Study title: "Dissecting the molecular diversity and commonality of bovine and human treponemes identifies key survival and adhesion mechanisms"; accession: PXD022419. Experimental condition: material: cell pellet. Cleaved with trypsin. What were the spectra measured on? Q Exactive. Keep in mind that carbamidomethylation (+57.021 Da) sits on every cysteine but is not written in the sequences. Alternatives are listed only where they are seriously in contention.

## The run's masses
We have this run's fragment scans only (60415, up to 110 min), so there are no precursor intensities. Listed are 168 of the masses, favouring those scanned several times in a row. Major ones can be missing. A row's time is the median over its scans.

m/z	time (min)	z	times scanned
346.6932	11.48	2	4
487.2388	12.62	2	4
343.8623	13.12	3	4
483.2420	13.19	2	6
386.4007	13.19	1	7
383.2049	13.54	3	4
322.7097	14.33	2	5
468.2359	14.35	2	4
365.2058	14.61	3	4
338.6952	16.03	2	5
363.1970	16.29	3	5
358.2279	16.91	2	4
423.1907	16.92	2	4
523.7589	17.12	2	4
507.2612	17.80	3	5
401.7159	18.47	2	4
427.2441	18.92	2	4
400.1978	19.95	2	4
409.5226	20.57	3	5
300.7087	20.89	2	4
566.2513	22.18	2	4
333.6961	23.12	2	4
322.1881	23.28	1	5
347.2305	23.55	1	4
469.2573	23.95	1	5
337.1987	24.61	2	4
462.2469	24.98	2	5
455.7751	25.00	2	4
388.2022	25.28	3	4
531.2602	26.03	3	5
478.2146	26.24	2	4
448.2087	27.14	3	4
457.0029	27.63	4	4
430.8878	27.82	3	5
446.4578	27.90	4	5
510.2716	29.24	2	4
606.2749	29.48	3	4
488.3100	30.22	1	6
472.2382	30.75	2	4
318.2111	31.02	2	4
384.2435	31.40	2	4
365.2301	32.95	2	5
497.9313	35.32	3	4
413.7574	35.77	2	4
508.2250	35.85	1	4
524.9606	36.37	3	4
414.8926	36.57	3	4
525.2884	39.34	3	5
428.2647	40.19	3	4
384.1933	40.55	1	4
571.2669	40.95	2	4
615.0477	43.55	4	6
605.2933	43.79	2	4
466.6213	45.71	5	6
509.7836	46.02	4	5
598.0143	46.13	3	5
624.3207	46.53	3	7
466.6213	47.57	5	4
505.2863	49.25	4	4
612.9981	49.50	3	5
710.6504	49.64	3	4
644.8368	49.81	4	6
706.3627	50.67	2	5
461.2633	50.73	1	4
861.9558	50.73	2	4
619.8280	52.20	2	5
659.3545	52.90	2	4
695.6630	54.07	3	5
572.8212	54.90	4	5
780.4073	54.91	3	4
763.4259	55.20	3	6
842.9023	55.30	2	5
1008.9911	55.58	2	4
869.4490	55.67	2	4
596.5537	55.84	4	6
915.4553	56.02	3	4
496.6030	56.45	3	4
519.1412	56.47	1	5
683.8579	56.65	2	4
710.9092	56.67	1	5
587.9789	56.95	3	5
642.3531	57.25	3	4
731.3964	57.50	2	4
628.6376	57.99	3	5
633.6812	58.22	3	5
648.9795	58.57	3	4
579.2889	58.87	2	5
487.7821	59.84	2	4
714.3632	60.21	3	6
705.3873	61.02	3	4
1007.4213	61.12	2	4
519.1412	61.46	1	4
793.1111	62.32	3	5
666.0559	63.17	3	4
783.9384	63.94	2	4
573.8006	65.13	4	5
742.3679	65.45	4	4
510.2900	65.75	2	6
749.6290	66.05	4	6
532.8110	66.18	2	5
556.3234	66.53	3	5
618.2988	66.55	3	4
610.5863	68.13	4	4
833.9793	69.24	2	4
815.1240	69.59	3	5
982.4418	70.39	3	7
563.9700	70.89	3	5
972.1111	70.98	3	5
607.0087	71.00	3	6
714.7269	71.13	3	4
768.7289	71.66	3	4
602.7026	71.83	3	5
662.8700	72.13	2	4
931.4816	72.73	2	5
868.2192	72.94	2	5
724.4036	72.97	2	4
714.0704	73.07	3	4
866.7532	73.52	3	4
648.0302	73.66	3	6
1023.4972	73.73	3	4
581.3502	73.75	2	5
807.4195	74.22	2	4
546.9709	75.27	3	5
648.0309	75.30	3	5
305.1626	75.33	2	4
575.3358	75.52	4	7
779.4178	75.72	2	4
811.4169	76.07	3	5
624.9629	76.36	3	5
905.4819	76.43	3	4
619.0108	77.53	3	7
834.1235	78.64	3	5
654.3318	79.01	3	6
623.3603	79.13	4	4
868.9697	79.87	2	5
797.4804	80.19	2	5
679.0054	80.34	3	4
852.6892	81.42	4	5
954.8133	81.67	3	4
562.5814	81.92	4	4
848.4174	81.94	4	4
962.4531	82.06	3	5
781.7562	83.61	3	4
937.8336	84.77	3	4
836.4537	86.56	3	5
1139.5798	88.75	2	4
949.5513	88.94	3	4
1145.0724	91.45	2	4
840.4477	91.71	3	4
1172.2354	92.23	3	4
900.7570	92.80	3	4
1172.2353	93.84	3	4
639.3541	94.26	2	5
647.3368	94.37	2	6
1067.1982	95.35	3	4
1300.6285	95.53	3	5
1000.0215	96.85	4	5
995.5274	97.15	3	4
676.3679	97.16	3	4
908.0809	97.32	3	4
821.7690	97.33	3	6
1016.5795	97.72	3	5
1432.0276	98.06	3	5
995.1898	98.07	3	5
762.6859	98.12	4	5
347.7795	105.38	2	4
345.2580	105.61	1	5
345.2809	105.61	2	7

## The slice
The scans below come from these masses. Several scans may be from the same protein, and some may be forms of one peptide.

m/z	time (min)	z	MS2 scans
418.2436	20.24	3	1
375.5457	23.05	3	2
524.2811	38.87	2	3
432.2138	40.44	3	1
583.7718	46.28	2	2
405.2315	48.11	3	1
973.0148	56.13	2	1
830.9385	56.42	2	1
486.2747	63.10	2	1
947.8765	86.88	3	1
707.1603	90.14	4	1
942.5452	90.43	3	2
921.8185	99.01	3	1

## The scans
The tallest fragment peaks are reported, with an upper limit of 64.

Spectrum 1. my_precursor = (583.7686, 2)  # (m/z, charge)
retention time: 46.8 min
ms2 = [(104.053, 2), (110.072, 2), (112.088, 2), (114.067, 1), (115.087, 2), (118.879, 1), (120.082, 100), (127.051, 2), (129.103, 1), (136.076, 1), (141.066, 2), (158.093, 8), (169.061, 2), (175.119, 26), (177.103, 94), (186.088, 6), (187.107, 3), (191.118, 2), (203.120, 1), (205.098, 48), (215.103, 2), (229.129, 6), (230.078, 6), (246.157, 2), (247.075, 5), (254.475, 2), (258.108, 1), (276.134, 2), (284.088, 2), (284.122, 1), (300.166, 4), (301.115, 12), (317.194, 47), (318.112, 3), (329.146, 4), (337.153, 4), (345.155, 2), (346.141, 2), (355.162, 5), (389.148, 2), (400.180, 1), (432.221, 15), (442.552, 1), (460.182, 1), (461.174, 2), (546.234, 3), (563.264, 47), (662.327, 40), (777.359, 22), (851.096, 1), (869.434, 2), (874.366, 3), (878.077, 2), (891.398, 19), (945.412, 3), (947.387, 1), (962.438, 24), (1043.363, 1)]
Best hit: GFANDVMDAAR
Chance of being right: 99%
Ion assignments:
104.05  Imm-M
112.09  Imm-R-NH3
120.08  Imm-F
158.09  y1-NH3
175.12  y1
177.10  a2
186.09  int(AN)
187.11  int(DV-CO)
205.10  b2
215.10  int(DV)
229.13  y2-NH3
230.08  int(ND)
246.16  y2
247.08  int(MD)
258.11  int(DAA)
276.13  b3
300.17  y3-NH3
301.12  int(AND)
317.19  y3
318.11  int(MDA)
329.15  int(NDV)
389.15  int(MDAA)
432.22  y4
461.17  int(DVMD)
546.23  y5-NH3
563.26  y5
662.33  y6
777.36  y7
891.40  y8
945.41  y9-NH3
962.44  y9

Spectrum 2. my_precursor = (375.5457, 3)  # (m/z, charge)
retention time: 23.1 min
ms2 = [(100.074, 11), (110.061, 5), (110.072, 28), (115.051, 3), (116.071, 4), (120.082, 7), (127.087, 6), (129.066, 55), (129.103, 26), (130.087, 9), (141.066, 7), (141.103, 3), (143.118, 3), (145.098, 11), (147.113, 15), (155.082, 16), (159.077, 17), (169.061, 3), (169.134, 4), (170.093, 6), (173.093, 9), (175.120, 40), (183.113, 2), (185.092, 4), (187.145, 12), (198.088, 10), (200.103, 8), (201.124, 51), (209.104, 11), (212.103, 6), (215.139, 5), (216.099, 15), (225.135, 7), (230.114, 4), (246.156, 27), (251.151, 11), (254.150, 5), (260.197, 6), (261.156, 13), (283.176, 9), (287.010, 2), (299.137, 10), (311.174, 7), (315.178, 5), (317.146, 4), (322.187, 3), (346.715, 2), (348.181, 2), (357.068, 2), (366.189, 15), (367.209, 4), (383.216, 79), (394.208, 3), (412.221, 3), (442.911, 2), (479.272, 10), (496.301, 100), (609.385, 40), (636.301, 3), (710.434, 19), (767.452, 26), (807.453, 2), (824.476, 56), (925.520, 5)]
Best hit: AGATGGTILHAR
Chance of being right: 99%
Ion assignments:
110.07  Imm-H
115.05  int(GG)
129.07  b2
141.07  int(TG-H2O)
145.10  int(AT-CO)
155.08  int(AT-H2O)
159.08  int(TG)
173.09  int(AT)
175.12  y1
187.15  int(TI-CO)
198.09  int(TGG-H2O)
200.10  b3
209.10  int(HA)
212.10  int(GAT-H2O)
215.14  int(TI)
216.10  int(TGG)
230.11  int(GAT)
246.16  y2
251.15  int(LH)
317.15  int(TGGT)
322.19  int(LHA)
346.72  y6-H2O++
366.19  y3-NH3
383.22  y3
479.27  y4-NH3
496.30  y4
609.39  y5
710.43  y6
767.45  y7
807.45  y8-NH3
824.48  y8
925.52  y9

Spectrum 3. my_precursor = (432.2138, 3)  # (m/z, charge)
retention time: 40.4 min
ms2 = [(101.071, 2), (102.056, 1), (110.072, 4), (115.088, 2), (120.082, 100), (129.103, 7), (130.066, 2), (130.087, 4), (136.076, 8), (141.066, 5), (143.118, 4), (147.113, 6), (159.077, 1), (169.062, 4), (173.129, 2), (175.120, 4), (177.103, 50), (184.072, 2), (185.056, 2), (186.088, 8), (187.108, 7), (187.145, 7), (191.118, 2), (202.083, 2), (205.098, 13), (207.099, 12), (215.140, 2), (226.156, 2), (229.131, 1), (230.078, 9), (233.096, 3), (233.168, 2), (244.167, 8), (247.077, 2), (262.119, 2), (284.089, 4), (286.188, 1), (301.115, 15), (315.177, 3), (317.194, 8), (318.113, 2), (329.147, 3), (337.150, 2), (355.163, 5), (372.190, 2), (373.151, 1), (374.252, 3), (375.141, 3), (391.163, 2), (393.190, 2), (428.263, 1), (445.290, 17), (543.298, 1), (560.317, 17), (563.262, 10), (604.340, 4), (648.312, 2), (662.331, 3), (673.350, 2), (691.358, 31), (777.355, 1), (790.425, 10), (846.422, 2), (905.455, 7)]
Compared with scan 1, the neutral mass is about 128.10 Da heavier. Recurring here: scan 1's b2. Shifted by that mass: scan 1's y2 to 374.25 (y3 here), y3 to 445.29 (y4 here), y4 to 560.32 (y5 here), y5 to 691.36 (y6 here), y6 to 790.43 (y7 here).
Best hit: GFANDVMDAARK
Chance of being right: 99%
Ion assignments:
120.08  Imm-F
129.10  y1-H2O
130.09  y1-NH3
147.11  y1
177.10  a2
186.09  int(AN)
202.08  int(ND-CO)
205.10  b2
230.08  int(ND)
247.08  int(MD)
286.19  y2-NH3
301.12  int(AND)
318.11  int(MDA)
329.15  int(NDV)
373.15  b4-NH3
374.25  y3
428.26  y4-NH3
445.29  y4
560.32  y5
673.35  y6-H2O
691.36  y6
790.43  y7
905.46  y8

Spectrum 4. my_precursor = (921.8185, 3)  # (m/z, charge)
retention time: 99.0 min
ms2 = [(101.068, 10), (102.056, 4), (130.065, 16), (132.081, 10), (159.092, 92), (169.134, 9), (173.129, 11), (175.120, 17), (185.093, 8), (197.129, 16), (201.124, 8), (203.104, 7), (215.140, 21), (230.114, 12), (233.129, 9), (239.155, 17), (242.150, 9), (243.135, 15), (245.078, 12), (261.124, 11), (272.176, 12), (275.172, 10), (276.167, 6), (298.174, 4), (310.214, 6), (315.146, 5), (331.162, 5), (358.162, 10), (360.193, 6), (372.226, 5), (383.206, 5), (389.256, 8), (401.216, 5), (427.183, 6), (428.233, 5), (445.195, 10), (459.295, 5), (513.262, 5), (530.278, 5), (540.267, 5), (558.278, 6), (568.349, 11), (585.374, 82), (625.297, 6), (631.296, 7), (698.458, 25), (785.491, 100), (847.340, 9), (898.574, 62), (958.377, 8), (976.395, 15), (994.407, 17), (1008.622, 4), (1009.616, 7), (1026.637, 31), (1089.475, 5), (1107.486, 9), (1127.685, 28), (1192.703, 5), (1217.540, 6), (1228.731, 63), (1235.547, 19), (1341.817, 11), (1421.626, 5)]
Best hit: LEGTEDDSFIQWITTQLSLPVLTR selected as M+1
Chance of being right: 99%
Ion assignments:
102.06  Imm-E
159.09  Imm-W
169.13  int(PV-CO)
173.13  int(LS-CO)
175.12  y1
185.09  int(TT-H2O)
197.13  int(PV)
201.12  int(LS)
203.10  int(TT)
215.14  a2
230.11  int(TQ)
242.15  int(IQ)
243.14  b2
245.08  int(ED)
276.17  y2
310.21  int(LPV)
315.15  int(QW)
331.16  int(TTQ)
372.23  y3-NH3
389.26  y3
428.23  int(IQW)
568.35  y5-NH3
585.37  y5
698.46  y6
785.49  y7
847.34  b8
898.57  y8
976.40  b9-H2O
994.41  b9
1008.62  y9-H2O
1009.62  y9-NH3
1026.64  y9
1089.48  b10-H2O
1107.49  b10
1127.69  y10
1217.54  b11-H2O
1228.73  y11
1235.55  b11
1341.82  y12
1421.63  b12

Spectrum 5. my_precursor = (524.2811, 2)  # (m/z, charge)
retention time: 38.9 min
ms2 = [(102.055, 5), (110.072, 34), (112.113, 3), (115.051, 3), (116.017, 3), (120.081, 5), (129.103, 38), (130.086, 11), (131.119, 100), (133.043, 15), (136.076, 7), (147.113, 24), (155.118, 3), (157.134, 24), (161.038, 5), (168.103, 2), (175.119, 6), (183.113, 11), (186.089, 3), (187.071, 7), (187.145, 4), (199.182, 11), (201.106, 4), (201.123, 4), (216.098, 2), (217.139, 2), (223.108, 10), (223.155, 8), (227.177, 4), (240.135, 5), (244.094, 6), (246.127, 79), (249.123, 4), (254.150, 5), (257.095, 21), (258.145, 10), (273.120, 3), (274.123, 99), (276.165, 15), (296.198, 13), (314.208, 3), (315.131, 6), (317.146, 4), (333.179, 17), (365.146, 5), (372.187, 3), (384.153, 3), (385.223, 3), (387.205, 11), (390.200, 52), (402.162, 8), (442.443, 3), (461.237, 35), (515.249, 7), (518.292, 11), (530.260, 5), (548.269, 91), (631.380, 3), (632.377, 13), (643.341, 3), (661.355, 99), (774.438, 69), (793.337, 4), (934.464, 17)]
Best hit: LCILSAGGEK
Chance of being right: 99%
Ion assignments:
102.06  Imm-E
115.05  int(GG)
129.10  y1-H2O
130.09  y1-NH3
133.04  Imm-C(cam)
147.11  y1
183.11  int(LS-H2O)
186.09  int(AGG)
187.07  int(GE)
199.18  int(IL-CO)
201.12  int(LS)
216.10  int(SAG)
227.18  int(IL)
244.09  int(GGE)
246.13  a2
258.15  y2-H2O
273.12  int(SAGG)
274.12  b2
296.20  int(ILS-H2O)
314.21  int(ILS)
315.13  int(AGGE)
333.18  y3
372.19  y4-H2O
387.21  b3
390.20  y4
461.24  y5
530.26  y6-H2O
548.27  y6
643.34  y7-H2O
661.36  y7
774.44  y8
934.46  y9

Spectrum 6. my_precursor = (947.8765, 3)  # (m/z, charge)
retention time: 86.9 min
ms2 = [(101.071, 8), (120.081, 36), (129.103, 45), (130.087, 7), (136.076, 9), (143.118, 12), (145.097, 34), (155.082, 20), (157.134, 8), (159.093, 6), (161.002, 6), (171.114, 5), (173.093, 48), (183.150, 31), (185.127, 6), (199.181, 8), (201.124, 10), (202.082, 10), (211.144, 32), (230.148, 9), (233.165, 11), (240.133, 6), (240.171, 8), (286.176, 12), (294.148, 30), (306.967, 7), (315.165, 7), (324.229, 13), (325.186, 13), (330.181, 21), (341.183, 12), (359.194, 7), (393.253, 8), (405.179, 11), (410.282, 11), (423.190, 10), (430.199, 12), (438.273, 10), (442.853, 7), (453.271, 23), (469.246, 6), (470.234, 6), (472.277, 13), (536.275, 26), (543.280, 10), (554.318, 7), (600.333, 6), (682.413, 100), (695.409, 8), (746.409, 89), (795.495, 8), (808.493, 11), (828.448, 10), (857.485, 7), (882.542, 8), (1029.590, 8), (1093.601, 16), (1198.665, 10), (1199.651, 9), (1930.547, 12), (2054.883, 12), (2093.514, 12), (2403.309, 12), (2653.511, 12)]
Best hit: TAISNLDILKEPGIGIIFSLPIIEM(ox)K
Chance of being right: 90%
Ion assignments:
120.08  Imm-F
129.10  y1-H2O
130.09  y1-NH3
145.10  a2
155.08  b2-H2O
173.09  b2
230.15  y2-CH4SO
286.18  b3
294.15  y2
315.17  int(ISN)
324.23  int(LPI)
325.19  y5++
359.19  y3-CH4SO
405.18  y3-H2O
423.19  y3
438.27  int(PGIGI)
453.27  int(PIIE)
469.25  b5-H2O
472.28  y4-CH4SO
536.28  y4
600.33  b6
682.41  y6-CH4SO
746.41  y6
795.50  y7-CH4SO
828.45  b8
1093.60  y9
1198.67  b11

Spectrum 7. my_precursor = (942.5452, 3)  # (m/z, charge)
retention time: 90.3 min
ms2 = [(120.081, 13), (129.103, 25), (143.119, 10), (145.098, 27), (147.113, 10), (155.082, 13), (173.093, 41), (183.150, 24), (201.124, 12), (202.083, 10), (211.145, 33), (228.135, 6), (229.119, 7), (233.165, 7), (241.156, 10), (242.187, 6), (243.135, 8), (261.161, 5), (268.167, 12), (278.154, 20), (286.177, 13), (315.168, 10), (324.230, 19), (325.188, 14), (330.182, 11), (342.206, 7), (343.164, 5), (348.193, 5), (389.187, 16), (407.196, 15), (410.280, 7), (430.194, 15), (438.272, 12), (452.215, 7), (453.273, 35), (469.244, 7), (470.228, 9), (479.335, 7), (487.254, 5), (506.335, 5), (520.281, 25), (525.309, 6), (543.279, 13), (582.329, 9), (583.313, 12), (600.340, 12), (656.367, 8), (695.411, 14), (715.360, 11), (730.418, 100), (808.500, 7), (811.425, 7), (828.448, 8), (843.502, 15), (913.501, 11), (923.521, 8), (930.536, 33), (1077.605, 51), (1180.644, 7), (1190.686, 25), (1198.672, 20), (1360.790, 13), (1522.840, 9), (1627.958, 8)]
Against scan 6, the neutral mass is about 15.99 Da lighter. Recurring here: that scan's b2, b3, b6, b8 and b11. Shifted by that mass: scan 6's y2 to 278.15, y3 to 407.20, y4 to 520.28, y6 to 730.42, y9 to 1077.61.
Best hit: TAISNLDILKEPGIGIIFSLPIIEMK
Chance of being right: 99%
Ion assignments:
120.08  Imm-F
129.10  y1-H2O
145.10  a2
147.11  y1
155.08  b2-H2O
173.09  b2
183.15  int(LP-CO)
201.12  int(IS)
202.08  int(SN)
211.15  int(LP)
228.14  int(NL)
229.12  int(LD)
233.17  int(IF-CO)
242.19  int(LK)
243.14  int(IE)
261.16  int(IF)
268.17  b3-H2O
278.15  y2
286.18  b3
315.17  int(ISN)
324.23  int(LPI)
325.19  int(PGIG)
330.18  int(IFS-H2O)
343.16  int(NLD)
348.19  int(IFS)
389.19  y3-H2O
407.20  y3
430.19  int(SNLD)
438.27  int(PGIGI)
453.27  int(PIIE)
469.24  b5-H2O
470.23  b5-NH3
487.25  b5
520.28  y4
582.33  b6-H2O
583.31  b6-NH3
600.34  b6
715.36  b7
730.42  y6
811.43  b8-NH3
828.45  b8
843.50  y7
913.50  y8-NH3
923.52  b9-H2O
930.54  y8
1077.61  y9
1190.69  y10
1198.67  b11
1360.79  y12
1522.84  b15
1627.96  y15

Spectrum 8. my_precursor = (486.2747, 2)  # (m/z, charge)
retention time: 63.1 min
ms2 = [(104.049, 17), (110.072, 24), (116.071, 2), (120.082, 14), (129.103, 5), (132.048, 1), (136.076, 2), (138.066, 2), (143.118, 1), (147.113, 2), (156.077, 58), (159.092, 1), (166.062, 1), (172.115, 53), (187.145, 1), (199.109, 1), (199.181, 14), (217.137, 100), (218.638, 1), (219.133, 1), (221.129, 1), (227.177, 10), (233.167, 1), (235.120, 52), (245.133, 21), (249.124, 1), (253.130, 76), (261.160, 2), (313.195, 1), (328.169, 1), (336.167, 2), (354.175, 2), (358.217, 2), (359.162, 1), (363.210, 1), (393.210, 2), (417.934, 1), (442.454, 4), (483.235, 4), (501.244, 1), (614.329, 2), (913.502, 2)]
Best hit: MILLFTPH
Chance of being right: 99%
Ion assignments:
110.07  Imm-H
120.08  Imm-F
138.07  y1-H2O
156.08  y1
199.11  int(TP)
199.18  int(IL-CO)
217.14  a2
221.13  int(FT-CO)
227.18  int(IL)
233.17  int(LF-CO)
235.12  y2-H2O
245.13  b2
249.12  int(FT)
253.13  y2
261.16  int(LF)
336.17  y3-H2O
354.18  y3
358.22  b3
483.24  y4-H2O
501.24  y4
614.33  y5

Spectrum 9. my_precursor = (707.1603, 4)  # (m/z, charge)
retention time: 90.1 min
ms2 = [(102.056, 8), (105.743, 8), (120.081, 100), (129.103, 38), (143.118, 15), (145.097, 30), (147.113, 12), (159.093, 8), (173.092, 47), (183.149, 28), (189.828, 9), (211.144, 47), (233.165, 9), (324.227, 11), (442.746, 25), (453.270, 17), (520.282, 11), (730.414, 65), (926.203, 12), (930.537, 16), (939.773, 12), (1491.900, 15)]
The same neutral mass as scan 7, at another charge and at about the same time. Recurring here: scan 7's b2, y1, y4, y6 and y8.
Best hit: TAISNLDILKEPGIGIIFSLPIIEMK
Chance of being right: 60%
Ion assignments:
102.06  Imm-E
120.08  Imm-F
129.10  y1-H2O
145.10  a2
147.11  y1
173.09  b2
183.15  int(LP-CO)
211.14  int(LP)
324.23  int(LPI)
453.27  int(PIIE)
520.28  y4
730.41  y6
930.54  y8

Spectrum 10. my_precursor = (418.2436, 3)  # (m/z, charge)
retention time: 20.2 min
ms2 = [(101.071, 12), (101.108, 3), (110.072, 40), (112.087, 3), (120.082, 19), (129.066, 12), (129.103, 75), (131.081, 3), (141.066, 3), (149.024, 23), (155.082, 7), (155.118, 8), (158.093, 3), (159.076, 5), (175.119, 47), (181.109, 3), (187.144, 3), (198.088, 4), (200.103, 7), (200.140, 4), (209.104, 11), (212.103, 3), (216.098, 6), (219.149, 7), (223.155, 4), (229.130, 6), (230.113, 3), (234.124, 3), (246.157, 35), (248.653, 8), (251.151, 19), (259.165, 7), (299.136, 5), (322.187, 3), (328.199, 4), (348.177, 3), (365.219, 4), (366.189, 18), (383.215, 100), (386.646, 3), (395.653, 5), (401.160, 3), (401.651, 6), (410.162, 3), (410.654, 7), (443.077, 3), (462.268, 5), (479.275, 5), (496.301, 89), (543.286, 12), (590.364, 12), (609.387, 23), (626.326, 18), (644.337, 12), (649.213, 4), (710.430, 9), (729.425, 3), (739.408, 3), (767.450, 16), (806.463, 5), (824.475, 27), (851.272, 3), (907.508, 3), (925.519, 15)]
Relative to scan 2, this peptide measures about 128.09 Da heavier. Recurring here: scan 2's y2, y3, y4, y5, y6, y7, y8 and y9. Shifted by that mass: scan 2's b3 to 328.20 (b4 here).
Best hit: KAGATGGTILHAR
Chance of being right: 99%
Ion assignments:
101.07  int(AG-CO)
101.11  a1
110.07  Imm-H
112.09  Imm-R-NH3
129.07  int(AG)
131.08  int(TG-CO)
141.07  int(TG-H2O)
158.09  y1-NH3
159.08  int(TG)
175.12  y1
181.11  int(HA-CO)
198.09  int(TGG-H2O)
200.10  int(AGA)
200.14  b2
209.10  int(HA)
212.10  int(GAT-H2O)
216.10  int(TGG)
223.16  int(LH-CO)
229.13  y2-NH3
230.11  int(GAT)
246.16  y2
248.65  y4++
251.15  int(LH)
322.19  int(LHA)
328.20  b4
366.19  y3-NH3
383.22  y3
479.28  y4-NH3
496.30  y4
543.29  b7
609.39  y5
626.33  b8-H2O
644.34  b8
710.43  y6
739.41  b9-H2O
767.45  y7
806.46  y8-H2O
824.48  y8
907.51  y9-H2O
925.52  y9

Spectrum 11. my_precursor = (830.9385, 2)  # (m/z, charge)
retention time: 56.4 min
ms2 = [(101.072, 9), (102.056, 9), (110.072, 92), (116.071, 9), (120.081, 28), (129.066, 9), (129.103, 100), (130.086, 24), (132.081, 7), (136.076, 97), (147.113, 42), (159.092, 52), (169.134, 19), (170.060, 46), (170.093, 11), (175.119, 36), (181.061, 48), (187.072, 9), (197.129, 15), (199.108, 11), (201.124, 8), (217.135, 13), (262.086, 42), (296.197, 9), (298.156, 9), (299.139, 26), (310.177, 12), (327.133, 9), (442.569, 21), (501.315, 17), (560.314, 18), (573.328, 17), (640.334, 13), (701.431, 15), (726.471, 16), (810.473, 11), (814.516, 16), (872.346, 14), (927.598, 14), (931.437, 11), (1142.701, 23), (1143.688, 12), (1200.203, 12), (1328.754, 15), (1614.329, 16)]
Best hit: NM(ox)AGESQLITVIVNR
Chance of being right: 99%
Ion assignments:
101.07  Imm-Q
102.06  Imm-E
175.12  y1
262.09  b2
501.32  y4
701.43  y6
814.52  y7
927.60  y8
1328.75  y12

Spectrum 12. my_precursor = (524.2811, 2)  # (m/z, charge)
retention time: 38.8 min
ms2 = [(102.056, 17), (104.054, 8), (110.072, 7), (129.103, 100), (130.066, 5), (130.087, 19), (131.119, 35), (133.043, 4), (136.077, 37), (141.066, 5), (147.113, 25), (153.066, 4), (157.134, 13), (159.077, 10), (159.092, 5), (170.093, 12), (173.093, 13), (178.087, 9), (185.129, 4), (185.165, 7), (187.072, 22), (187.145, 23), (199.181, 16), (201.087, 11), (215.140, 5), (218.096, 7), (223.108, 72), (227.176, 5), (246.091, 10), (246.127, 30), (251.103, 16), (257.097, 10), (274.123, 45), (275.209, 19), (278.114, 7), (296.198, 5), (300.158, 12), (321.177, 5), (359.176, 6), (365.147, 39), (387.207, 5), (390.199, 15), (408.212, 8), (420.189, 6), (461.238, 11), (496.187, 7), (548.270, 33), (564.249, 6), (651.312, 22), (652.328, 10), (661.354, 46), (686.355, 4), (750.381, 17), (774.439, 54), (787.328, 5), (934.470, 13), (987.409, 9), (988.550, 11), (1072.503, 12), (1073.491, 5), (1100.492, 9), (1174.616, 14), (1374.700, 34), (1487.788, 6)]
The same precursor as scan 5 and at about the same time. Recurring here: that scan's b3, y1, y4, y5, y6, y7, y8 and y9.
Best hit: LCILSAGGEK
Chance of being right: 99%
Ion assignments:
102.06  Imm-E
129.10  y1-H2O
130.09  y1-NH3
133.04  Imm-C(cam)
147.11  y1
246.13  a2
274.12  b2
387.21  b3
390.20  y4
461.24  y5
548.27  y6
661.35  y7
774.44  y8
934.47  y9
Probable second peptide in the scan: GELVGWSSSK [z=2] - b2 187.07, b3 300.16, y3 321.18, y4 408.21, y6 651.31, y7 750.38

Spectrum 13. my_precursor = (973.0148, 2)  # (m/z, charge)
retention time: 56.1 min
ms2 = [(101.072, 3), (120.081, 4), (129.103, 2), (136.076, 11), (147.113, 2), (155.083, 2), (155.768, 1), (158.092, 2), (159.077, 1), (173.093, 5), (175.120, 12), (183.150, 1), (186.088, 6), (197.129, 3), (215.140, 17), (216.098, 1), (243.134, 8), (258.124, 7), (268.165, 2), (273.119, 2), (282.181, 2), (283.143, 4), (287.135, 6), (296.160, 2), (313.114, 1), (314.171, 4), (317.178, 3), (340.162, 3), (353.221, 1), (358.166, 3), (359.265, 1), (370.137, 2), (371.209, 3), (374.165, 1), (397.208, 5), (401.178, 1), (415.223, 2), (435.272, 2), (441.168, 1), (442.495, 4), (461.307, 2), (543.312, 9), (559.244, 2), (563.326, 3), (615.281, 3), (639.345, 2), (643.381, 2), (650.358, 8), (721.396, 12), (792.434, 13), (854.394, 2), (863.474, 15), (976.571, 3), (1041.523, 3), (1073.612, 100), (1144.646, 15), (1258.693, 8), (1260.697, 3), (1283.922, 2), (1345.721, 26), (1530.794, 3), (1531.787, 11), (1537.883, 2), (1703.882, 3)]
Best hit: EIATGQSNAPLAAASGAFIR
Chance of being right: 99%
Ion assignments:
101.07  Imm-Q
120.08  Imm-F
155.08  int(AT-H2O)
158.09  y1-NH3
159.08  int(TG)
173.09  int(AT)
175.12  y1
186.09  int(GQ)
215.14  a2
216.10  int(QS)
243.13  b2
273.12  int(GQS)
282.18  int(APL)
287.14  int(TGQ)
296.16  b3-H2O
314.17  b3
353.22  int(APLA)
374.17  int(TGQS)
397.21  b4-H2O
401.18  int(QSNA)
415.22  b4
435.27  y3
563.33  y5
650.36  y6
721.40  y7
792.43  y8
854.39  b9-H2O
863.47  y9
976.57  y10
1073.61  y11
1144.65  y12
1258.69  y13
1345.72  y14
1530.79  y16

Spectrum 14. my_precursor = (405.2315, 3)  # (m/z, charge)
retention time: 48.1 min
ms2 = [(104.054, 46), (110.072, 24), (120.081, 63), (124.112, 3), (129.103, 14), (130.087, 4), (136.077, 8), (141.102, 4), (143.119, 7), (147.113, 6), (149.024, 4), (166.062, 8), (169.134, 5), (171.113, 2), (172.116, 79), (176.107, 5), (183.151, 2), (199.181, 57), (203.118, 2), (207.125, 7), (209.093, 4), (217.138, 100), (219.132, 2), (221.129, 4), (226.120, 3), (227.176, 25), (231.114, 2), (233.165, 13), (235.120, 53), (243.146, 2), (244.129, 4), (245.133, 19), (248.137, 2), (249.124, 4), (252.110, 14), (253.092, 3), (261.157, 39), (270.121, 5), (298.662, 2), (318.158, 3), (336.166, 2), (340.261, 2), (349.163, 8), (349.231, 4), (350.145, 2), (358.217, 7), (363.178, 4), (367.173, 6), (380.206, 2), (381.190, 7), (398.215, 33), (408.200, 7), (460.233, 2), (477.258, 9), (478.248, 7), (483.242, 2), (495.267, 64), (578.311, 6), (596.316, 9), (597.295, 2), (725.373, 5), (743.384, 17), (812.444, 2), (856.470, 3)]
Against scan 8, this peptide measures about 242.14 Da heavier. Recurring here: scan 8's b2 and b3. Moved by the same mass: scan 8's y1 to 398.22 (y3 here), y2 to 495.27 (y4 here), y3 to 596.32 (y5 here), y4 to 743.38 (y6 here), y5 to 856.47 (y7 here).
Best hit: MILLFTPHNK
Chance of being right: 99%
Ion assignments:
104.05  Imm-M
110.07  Imm-H
120.08  Imm-F
129.10  y1-H2O
130.09  y1-NH3
147.11  y1
199.18  int(IL-CO)
207.13  int(PH-CO)
217.14  a2
221.13  int(FT-CO)
227.18  int(IL)
231.11  int(FT-H2O)
235.12  int(PH)
243.15  y2-H2O
244.13  y2-NH3
245.13  b2
248.14  y4++
249.12  int(FT)
252.11  int(HN)
261.16  y2
298.66  y5++
318.16  int(TPH-H2O)
336.17  int(TPH)
340.26  int(ILL)
349.16  int(PHN)
358.22  b3
380.21  y3-H2O
381.19  y3-NH3
398.22  y3
477.26  y4-H2O
478.25  y4-NH3
495.27  y4
578.31  y5-H2O
596.32  y5
725.37  y6-H2O
743.38  y6
856.47  y7

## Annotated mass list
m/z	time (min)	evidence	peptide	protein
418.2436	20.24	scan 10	KAGATGGTILHAR	P-II family nitrogen regulator (A0A0B7H1R9)
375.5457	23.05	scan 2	AGATGGTILHAR	P-II family nitrogen regulator (A0A0B7H1R9)
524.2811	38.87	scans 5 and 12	LCILSAGGEK	P-II family nitrogen regulator (A0A0B7H1R9)
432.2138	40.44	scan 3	GFANDVMDAARK	P-II family nitrogen regulator (A0A0B7H1R9)
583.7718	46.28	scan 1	GFANDVMDAAR	P-II family nitrogen regulator (A0A0B7H1R9)
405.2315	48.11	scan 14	MILLFTPHNK	P-II family nitrogen regulator (A0A0B7H1R9)
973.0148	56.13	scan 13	EIATGQSNAPLAAASGAFIR	Uncharacterized protein (A0A0B7GQJ2)
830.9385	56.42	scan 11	NM(ox)AGESQLITVIVNR	P-II family nitrogen regulator (A0A0B7H1R9)
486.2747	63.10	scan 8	MILLFTPH	P-II family nitrogen regulator (A0A0B7H1R9)
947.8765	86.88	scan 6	TAISNLDILKEPGIGIIFSLPIIEM(ox)K	P-II family nitrogen regulator (A0A0B7H1R9)
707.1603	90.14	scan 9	TAISNLDILKEPGIGIIFSLPIIEMK (uncertain)	P-II family nitrogen regulator (A0A0B7H1R9), if the peptide is right
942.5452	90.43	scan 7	TAISNLDILKEPGIGIIFSLPIIEMK	P-II family nitrogen regulator (A0A0B7H1R9)
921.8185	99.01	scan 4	LEGTEDDSFIQWITTQLSLPVLTR selected as M+1	Uncharacterized protein (A0A0B7GQJ2)

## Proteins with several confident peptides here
- Scans 1, 2, 3, 5, 6, 7, 8, 10, 11, 12 and 14: 9 peptides of P-II family nitrogen regulator (TPHV1_70038, A0A0B7H1R9, Treponema phagedenis). These scans cover residues 7-16, 89-137 and 173-198 of its 202 residues. Scan 9 may belong here too.
- Scans 4 and 13: 2 peptides of Uncharacterized protein (FUT82_13770, A0A0B7GQJ2, Treponema phagedenis). These scans cover residues 130-149 and 173-196 of its 212 residues.